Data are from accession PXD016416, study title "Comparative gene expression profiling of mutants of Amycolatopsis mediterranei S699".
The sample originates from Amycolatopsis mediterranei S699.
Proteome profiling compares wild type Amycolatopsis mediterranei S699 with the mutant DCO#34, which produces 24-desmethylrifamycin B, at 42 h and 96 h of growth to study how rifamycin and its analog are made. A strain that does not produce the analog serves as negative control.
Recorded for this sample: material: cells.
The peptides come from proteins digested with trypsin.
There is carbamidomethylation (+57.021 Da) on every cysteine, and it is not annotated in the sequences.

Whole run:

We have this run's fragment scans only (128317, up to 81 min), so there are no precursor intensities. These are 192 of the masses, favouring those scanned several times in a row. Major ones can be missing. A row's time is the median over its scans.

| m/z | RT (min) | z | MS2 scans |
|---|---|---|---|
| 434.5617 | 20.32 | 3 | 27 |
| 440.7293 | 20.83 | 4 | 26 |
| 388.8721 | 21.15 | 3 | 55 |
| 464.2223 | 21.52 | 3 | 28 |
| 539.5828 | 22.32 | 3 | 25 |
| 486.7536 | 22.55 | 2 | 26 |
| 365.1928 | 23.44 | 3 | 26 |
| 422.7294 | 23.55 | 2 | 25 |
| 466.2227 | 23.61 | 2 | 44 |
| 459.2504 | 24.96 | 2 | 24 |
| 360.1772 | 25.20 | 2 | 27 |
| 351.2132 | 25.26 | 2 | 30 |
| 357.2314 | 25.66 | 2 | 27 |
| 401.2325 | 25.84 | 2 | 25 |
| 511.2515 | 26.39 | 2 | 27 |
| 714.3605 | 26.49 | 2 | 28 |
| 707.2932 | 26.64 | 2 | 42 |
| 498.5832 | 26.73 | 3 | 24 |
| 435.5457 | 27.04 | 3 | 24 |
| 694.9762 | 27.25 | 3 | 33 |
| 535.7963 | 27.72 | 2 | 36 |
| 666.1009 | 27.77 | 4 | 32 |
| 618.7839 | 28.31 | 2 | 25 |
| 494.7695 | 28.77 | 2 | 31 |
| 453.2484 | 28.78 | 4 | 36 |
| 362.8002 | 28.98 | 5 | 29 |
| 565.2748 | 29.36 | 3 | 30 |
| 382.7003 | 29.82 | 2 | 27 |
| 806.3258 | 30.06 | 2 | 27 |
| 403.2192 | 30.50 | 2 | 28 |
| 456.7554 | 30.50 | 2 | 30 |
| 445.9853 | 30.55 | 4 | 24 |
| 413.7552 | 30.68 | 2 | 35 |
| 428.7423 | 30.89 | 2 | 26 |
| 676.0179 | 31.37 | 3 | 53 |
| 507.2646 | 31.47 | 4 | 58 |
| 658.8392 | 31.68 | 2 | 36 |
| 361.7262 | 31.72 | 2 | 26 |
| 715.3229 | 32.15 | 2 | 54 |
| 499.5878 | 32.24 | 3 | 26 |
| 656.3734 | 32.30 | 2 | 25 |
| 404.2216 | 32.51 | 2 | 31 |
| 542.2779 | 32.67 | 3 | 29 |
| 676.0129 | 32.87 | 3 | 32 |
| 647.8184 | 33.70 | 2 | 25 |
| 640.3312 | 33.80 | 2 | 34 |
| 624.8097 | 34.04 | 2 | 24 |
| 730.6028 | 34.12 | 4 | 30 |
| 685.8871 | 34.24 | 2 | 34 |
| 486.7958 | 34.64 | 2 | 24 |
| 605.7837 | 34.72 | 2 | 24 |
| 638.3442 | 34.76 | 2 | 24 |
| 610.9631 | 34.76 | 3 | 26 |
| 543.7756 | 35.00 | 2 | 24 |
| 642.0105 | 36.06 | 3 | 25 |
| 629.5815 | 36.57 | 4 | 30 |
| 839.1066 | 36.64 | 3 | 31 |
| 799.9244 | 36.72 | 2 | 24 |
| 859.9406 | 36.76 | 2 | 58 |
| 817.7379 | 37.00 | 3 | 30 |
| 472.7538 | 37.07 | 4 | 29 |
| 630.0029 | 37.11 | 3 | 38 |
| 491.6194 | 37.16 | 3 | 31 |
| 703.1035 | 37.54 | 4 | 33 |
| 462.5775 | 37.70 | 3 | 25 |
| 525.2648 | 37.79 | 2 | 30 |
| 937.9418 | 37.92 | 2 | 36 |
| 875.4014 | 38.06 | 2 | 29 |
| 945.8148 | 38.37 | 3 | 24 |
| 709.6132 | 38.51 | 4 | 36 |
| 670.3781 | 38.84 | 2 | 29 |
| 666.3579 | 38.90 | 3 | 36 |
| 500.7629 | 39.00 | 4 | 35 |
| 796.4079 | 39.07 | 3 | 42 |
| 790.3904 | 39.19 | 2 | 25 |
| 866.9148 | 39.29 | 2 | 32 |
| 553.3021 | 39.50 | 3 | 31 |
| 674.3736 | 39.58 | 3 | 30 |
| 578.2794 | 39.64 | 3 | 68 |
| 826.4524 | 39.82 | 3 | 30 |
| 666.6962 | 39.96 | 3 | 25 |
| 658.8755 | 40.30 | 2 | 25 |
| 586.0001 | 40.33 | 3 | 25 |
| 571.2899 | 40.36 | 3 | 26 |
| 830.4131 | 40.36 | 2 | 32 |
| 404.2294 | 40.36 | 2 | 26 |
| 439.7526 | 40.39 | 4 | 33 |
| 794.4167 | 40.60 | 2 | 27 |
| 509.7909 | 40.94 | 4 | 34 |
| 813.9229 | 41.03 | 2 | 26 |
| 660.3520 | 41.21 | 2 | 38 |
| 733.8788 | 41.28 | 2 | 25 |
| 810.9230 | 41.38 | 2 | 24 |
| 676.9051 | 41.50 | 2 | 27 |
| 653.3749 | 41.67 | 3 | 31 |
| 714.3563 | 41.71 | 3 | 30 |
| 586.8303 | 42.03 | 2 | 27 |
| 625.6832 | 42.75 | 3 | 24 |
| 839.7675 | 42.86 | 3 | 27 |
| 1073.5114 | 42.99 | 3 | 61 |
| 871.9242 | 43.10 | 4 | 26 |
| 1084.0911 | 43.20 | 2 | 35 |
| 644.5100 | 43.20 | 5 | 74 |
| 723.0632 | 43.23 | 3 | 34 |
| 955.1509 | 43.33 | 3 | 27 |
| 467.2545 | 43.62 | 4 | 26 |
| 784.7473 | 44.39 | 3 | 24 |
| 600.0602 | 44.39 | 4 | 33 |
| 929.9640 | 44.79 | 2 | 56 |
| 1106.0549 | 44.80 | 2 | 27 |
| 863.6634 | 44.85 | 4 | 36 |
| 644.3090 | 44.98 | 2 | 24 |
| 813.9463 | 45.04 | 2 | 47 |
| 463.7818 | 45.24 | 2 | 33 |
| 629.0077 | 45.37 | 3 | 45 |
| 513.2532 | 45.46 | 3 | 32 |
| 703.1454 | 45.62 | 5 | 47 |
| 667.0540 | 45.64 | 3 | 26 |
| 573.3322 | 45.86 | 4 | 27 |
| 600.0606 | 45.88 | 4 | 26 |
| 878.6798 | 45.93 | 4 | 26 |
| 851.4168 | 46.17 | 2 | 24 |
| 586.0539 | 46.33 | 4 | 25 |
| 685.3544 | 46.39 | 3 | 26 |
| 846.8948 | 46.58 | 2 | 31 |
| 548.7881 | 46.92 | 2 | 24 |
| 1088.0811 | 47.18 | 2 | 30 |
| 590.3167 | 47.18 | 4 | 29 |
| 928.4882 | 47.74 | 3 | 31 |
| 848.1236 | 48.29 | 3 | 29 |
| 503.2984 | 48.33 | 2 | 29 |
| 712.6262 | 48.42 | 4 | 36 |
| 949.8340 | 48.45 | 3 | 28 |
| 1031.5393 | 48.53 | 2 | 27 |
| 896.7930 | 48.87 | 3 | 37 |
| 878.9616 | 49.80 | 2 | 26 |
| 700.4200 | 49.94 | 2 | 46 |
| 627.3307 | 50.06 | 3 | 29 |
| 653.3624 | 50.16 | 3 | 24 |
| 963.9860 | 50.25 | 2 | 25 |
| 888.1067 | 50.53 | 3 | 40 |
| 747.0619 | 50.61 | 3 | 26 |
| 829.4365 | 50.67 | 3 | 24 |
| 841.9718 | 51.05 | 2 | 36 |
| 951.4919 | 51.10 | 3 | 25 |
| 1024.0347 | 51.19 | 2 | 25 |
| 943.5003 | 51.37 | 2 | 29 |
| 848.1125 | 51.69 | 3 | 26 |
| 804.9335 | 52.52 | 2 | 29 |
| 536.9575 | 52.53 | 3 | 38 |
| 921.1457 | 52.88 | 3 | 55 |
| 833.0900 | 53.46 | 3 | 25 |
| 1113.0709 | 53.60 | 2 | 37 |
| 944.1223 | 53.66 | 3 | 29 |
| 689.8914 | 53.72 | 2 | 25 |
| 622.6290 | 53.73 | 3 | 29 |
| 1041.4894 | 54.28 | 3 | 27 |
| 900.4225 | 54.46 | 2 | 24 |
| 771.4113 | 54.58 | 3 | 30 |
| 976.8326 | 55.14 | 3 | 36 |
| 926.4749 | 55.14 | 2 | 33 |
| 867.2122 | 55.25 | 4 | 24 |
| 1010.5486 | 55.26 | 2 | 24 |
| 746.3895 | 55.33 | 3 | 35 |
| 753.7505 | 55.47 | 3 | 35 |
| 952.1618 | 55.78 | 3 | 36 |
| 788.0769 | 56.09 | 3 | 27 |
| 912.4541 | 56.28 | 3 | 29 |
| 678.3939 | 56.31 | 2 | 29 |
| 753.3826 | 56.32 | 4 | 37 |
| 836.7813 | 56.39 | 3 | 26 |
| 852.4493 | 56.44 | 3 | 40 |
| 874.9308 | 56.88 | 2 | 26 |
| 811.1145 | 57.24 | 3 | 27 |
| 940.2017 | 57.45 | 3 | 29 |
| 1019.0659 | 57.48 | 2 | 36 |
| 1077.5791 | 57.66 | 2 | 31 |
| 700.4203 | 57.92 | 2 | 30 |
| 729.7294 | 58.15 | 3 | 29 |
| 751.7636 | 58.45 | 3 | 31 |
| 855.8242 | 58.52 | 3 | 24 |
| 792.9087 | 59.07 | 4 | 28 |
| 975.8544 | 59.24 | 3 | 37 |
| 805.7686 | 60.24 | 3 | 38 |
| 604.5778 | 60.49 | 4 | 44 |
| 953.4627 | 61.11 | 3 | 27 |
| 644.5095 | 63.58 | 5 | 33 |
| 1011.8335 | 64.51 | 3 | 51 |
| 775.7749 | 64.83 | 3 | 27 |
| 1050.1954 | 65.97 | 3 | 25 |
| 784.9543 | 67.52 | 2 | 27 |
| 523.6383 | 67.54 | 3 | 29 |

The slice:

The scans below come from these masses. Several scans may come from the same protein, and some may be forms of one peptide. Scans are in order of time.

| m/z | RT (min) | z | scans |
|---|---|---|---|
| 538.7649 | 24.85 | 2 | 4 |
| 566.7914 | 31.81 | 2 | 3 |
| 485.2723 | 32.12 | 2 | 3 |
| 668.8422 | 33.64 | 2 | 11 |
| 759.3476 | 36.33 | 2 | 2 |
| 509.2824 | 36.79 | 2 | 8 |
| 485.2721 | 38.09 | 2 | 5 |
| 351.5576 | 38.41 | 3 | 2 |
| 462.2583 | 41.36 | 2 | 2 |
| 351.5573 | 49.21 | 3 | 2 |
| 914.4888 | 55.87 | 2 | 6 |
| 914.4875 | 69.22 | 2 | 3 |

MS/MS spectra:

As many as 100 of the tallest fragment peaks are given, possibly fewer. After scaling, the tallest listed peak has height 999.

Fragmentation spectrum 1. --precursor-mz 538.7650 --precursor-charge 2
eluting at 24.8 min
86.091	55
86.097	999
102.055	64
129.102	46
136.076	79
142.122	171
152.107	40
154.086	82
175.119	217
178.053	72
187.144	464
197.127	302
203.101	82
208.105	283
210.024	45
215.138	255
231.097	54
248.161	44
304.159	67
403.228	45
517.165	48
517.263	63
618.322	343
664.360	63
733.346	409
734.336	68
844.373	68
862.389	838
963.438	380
Peak identities:
175.119  y1
304.159  y2
403.228  y3
618.322  y5
733.346  y6
862.389  y7
963.438  y8
215.138  b2
844.373  y7-H2O
197.127  b2-H2O
187.144  a2
203.101  internal TE-CO
231.097  internal TE
86.097  immonium L/I
102.055  immonium E
Likeliest peptide: LTEDTNVER
P(correct): 99%

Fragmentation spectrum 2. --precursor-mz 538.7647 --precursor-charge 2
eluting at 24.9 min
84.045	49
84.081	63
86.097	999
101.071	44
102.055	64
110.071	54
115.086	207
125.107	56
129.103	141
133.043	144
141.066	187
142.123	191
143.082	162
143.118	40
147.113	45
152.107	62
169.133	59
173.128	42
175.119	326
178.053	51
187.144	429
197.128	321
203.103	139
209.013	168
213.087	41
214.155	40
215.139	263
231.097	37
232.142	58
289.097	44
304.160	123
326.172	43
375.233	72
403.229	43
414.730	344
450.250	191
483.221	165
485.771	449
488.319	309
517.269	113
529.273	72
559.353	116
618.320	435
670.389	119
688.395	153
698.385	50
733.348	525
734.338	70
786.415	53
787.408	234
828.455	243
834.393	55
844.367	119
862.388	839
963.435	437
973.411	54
The same precursor as scan 1 and at about the same time. Shared peaks include scan 1's b2, y1, y2, y3, y5, y6, y7 and y8.
Peak identities:
175.119  y1
304.160  y2
403.229  y3
517.269  y4
618.320  y5
733.348  y6
862.388  y7
963.435  y8
215.139  b2
197.128  b2-H2O
326.172  b3-H2O
187.144  a2
203.103  internal TE-CO
213.087  internal TE-H2O
231.097  internal TE
84.045  immonium E-H2O
86.097  immonium L/I
102.055  immonium E
Likeliest peptide: LTEDTNVER
P(correct): 99%

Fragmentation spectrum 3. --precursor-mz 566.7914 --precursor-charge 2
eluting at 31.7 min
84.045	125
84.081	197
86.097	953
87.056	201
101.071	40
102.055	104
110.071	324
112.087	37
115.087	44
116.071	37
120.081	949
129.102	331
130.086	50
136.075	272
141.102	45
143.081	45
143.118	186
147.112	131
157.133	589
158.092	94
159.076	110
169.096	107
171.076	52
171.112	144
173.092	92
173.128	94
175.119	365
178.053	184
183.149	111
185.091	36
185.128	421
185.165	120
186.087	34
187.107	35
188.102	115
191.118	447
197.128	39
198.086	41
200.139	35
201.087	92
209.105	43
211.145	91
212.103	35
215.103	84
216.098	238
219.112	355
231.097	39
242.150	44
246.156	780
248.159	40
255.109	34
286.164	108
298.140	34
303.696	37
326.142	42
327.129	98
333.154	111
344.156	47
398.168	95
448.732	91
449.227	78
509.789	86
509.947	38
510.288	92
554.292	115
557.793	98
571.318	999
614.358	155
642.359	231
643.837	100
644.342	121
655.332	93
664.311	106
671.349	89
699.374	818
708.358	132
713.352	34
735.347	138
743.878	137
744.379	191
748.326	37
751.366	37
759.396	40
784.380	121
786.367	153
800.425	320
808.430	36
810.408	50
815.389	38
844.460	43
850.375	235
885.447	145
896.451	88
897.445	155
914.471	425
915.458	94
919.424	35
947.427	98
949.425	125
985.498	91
Peak identities:
175.119  y1
246.156  y2
571.318  y5
286.164  y5^2+
642.359  y6
699.374  y7
800.425  y8
914.471  y9
985.498  y10
219.112  b2
333.154  b3
158.092  y1-NH3
344.156  y3-NH3
554.292  y5-NH3
896.451  y9-H2O
897.445  y9-NH3
448.732  y9-H2O^2+
449.227  y9-NH3^2+
191.118  a2
557.793  precursor-H2O^2+
141.102  internal AP-CO
159.076  internal TG
169.096  internal AP
183.149  internal PL-CO
186.087  internal AN
188.102  internal NT-CO
198.086  internal NT-H2O
211.145  internal PL
216.098  internal NT
86.097  immonium L/I
87.056  immonium N
112.087  immonium R-NH3
120.081  immonium F
Likeliest peptide: FANTGAPLDAR
P(correct): 99%

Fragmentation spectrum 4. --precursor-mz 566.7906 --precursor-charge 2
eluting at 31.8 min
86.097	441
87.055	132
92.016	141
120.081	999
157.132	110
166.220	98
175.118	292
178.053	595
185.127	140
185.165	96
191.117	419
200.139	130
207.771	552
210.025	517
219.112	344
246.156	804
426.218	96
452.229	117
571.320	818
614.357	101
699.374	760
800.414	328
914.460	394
The same precursor as scan 3 and at about the same time. The peaks in common include that scan's b2, y1, y2, y5, y7, y8 and y9.
Peak identities:
175.118  y1
246.156  y2
571.320  y5
699.374  y7
800.414  y8
914.460  y9
219.112  b2
191.117  a2
86.097  immonium L/I
87.055  immonium N
120.081  immonium F
Likeliest peptide: FANTGAPLDAR
P(correct): 99%

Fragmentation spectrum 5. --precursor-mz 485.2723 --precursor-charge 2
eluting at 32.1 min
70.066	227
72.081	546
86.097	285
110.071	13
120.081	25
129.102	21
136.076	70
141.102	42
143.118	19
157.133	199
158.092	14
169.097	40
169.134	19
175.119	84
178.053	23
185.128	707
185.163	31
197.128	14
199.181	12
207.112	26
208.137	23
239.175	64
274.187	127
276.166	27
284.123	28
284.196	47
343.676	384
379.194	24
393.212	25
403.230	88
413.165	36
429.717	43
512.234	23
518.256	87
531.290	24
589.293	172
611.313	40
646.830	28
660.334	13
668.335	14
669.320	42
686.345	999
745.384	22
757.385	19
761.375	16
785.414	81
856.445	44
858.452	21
Peak identities:
175.119  y1
274.187  y2
403.230  y3
518.256  y4
589.293  y5
686.345  y6
343.676  y6^2+
785.414  y7
393.212  y7^2+
856.445  y8
185.128  b2
284.196  b3
158.092  y1-NH3
668.335  y6-H2O
669.320  y6-NH3
157.133  a2
141.102  internal PA-CO
169.097  internal PA
169.134  internal VP-CO
197.128  internal VP
284.123  internal PAD
413.165  internal PADE
512.234  internal PADEV
70.066  immonium P
72.081  immonium V
86.097  immonium L/I
Likeliest peptide: LAVPADEVR
P(correct): 99%

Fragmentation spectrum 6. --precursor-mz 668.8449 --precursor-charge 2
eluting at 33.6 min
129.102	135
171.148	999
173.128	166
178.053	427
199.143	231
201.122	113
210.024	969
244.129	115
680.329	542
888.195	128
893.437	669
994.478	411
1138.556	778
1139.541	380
Peak identities:
680.329  y6
893.437  y9
994.478  y10
1138.556  y12
199.143  b2
171.148  a2
Likeliest peptide: VVSGTGGVAFSAER
P(correct): 90%

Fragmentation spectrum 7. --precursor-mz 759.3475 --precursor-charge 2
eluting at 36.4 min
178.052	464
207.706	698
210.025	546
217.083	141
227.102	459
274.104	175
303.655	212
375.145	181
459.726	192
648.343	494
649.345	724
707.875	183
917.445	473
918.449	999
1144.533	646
Peak identities:
648.343  y6
917.445  y9
274.104  b3
375.145  b4
Likeliest peptide: TGDTPEPGDPFGTAR
P(correct): 90%

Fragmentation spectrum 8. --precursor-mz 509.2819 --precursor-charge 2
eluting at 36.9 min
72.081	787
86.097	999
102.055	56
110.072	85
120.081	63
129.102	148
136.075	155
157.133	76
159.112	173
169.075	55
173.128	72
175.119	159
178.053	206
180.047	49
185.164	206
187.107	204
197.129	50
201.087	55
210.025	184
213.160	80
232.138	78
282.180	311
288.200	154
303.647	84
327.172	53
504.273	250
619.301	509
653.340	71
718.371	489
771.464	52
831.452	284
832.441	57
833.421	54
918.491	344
Peak identities:
175.119  y1
288.200  y2
504.273  y4
619.301  y5
718.371  y6
831.452  y7
918.491  y8
187.107  b2
282.180  b3-H2O
159.112  a2
185.164  internal LV-CO
213.160  internal LV
72.081  immonium V
86.097  immonium L/I
102.055  immonium E
Likeliest peptide: VSLVDSELR
P(correct): 99%

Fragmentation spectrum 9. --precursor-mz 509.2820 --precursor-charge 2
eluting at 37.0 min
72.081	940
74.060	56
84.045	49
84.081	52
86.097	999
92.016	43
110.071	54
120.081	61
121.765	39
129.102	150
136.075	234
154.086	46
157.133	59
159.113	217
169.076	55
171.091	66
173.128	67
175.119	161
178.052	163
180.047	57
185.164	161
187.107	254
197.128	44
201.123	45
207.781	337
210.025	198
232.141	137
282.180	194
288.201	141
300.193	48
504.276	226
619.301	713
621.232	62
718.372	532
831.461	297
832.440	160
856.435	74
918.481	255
Same precursor as scan 8 and at about the same time. Recurring here: scan 8's b2, y1, y2, y4, y5, y6, y7 and y8.
Peak identities:
175.119  y1
288.201  y2
504.276  y4
619.301  y5
718.372  y6
831.461  y7
918.481  y8
187.107  b2
300.193  b3
282.180  b3-H2O
159.113  a2
173.128  internal SL-CO
201.123  internal SL
72.081  immonium V
84.045  immonium E-H2O
86.097  immonium L/I
Likeliest peptide: VSLVDSELR
P(correct): 99%

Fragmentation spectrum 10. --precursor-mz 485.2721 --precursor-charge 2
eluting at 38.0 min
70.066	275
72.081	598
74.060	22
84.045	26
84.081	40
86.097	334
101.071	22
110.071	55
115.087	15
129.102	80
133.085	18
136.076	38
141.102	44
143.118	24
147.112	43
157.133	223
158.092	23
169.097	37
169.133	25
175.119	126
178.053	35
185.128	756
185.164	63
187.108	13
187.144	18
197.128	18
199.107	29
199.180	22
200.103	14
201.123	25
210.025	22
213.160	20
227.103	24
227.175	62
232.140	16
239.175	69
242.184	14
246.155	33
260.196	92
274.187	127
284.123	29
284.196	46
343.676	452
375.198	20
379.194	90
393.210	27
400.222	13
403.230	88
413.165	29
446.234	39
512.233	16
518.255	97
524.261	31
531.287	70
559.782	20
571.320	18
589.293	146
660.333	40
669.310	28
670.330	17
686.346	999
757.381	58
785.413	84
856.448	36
Same precursor as scan 5, but 6 min later. Shared peaks include scan 5's y3, y4, y5, y6, y6^2+, y7, y7^2+ and y8.
Peak identities:
175.119  y1
274.187  y2
403.230  y3
518.255  y4
589.293  y5
686.346  y6
343.676  y6^2+
785.413  y7
393.210  y7^2+
856.448  y8
185.128  b2
284.196  b3
158.092  y1-NH3
157.133  a2
141.102  internal PA-CO
169.097  internal PA
169.133  internal VP-CO
197.128  internal VP
284.123  internal PAD
413.165  internal PADE
512.233  internal PADEV
70.066  immonium P
72.081  immonium V
84.045  immonium E-H2O
86.097  immonium L/I
Likeliest peptide: LAVPADEVR
P(correct): 99%

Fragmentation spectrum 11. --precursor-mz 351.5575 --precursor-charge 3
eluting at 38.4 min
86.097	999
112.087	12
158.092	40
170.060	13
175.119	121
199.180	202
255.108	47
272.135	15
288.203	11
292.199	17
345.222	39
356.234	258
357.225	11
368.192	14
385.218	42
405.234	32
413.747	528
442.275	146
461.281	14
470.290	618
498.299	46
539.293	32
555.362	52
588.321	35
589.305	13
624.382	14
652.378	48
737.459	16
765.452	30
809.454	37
Peak identities:
175.119  y1
288.203  y2
345.222  y3
442.275  y4
555.362  y5
356.234  y6^2+
413.747  y7^2+
470.290  y8^2+
498.299  b4
765.452  b7
158.092  y1-NH3
809.454  y7-NH3
405.234  y7-NH3^2+
461.281  y8-H2O^2+
199.180  a2
737.459  a7
272.135  internal DR
385.218  internal IDR
86.097  immonium L/I
112.087  immonium R-NH3
Likeliest peptide: LIDRLPGLR
P(correct): 99%

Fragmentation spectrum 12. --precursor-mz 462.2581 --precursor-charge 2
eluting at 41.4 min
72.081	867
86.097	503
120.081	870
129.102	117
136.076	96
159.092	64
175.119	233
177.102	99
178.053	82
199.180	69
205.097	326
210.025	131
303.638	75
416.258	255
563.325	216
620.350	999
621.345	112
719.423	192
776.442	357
Peak identities:
175.119  y1
416.258  y4
563.325  y5
620.350  y6
719.423  y7
776.442  y8
205.097  b2
177.102  a2
72.081  immonium V
120.081  immonium F
Likeliest peptide: FGVGFAAVR
P(correct): 99%

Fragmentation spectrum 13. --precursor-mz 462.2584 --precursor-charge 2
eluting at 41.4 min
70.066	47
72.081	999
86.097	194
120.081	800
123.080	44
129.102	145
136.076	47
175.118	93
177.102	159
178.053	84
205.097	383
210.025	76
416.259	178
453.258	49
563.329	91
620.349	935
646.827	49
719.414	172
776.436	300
The same precursor as scan 12 and at about the same time. The peaks in common include scan 12's b2, y1, y4, y5, y6, y7 and y8.
Peak identities:
175.118  y1
416.259  y4
563.329  y5
620.349  y6
719.414  y7
776.436  y8
205.097  b2
177.102  a2
72.081  immonium V
120.081  immonium F
Likeliest peptide: FGVGFAAVR
P(correct): 99%

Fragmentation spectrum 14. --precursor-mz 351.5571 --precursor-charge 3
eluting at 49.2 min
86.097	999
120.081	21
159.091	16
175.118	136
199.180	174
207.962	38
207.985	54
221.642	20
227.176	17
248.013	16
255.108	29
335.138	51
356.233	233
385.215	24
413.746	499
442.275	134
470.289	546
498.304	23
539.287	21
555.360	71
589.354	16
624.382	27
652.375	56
The same precursor as scan 11, but 11 min later. The peaks in common include scan 11's b4, y1, y4, y5, y6^2+, y7^2+ and y8^2+.
Peak identities:
175.118  y1
442.275  y4
221.642  y4^2+
555.360  y5
356.233  y6^2+
413.746  y7^2+
470.289  y8^2+
227.176  b2
498.304  b4
199.180  a2
86.097  immonium L/I
Likeliest peptide: LIDRLPGLR
P(correct): 99%

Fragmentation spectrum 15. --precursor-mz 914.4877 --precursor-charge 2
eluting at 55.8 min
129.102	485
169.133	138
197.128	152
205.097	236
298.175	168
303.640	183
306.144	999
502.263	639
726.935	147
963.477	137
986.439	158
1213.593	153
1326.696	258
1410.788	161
Peak identities:
205.097  y1
306.144  y2
502.263  y4
1326.696  b13
169.133  internal PV-CO
197.128  internal PV
298.175  internal PVT
Likeliest peptide: VKPGDAFQGLAELPVTW
P(correct): 60%

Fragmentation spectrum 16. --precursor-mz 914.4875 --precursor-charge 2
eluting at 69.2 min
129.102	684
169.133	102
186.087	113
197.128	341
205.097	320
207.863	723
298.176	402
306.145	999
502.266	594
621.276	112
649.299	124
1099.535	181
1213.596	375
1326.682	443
Peak identities:
205.097  y1
306.145  y2
502.266  y4
1326.682  b13
169.133  internal PV-CO
186.087  internal QG
197.128  internal PV
298.176  internal PVT
Likeliest peptide: VKPGDAFQGLAELPVTW
P(correct): 60%

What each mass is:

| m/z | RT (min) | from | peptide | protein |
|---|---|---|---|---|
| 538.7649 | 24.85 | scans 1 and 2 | LTEDTNVER | HSP90 family heat shock protein (A0A9R0P6K6) |
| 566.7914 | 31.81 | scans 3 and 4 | FANTGAPLDAR | HSP90 family heat shock protein (A0A9R0P6K6) |
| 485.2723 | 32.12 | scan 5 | LAVPADEVR | Cytochrome P450 (A0A9R0NRB2) |
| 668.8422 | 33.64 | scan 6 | VVSGTGGVAFSAER | HSP90 family heat shock protein (A0A9R0P6K6) |
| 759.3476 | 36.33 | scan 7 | TGDTPEPGDPFGTAR | HSP90 family heat shock protein (A0A9R0P6K6) |
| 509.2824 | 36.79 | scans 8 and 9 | VSLVDSELR | HSP90 family heat shock protein (A0A9R0P6K6) |
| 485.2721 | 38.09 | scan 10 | LAVPADEVR | Cytochrome P450 (A0A9R0NRB2) |
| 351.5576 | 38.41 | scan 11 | LIDRLPGLR | Cytochrome P450 (A0A9R0NRB2) |
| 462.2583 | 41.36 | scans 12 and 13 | FGVGFAAVR | HSP90 family heat shock protein (A0A9R0P6K6) |
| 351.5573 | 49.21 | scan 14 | LIDRLPGLR | Cytochrome P450 (A0A9R0NRB2) |
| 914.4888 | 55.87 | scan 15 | VKPGDAFQGLAELPVTW (uncertain) | Cytochrome P450 (A0A9R0NRB2), if the peptide is right |
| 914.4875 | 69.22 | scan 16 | VKPGDAFQGLAELPVTW (uncertain) | Cytochrome P450 (A0A9R0NRB2), if the peptide is right |

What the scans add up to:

- Scans 1, 2, 3, 4, 6, 7, 8, 9, 12 and 13: 6 peptides of HSP90 family heat shock protein (RAM_43550, A0A9R0P6K6). These scans cover residues 2-16, 32-40, 74-93, 114-122 and 130-143 of its 935 residues.
- Scans 5, 10, 11 and 14: 2 peptides of Cytochrome P450 (RAM_03250, A0A9R0NRB2). These scans cover residues 369-386 of its 403 residues. Scans 15 and 16 may belong here too.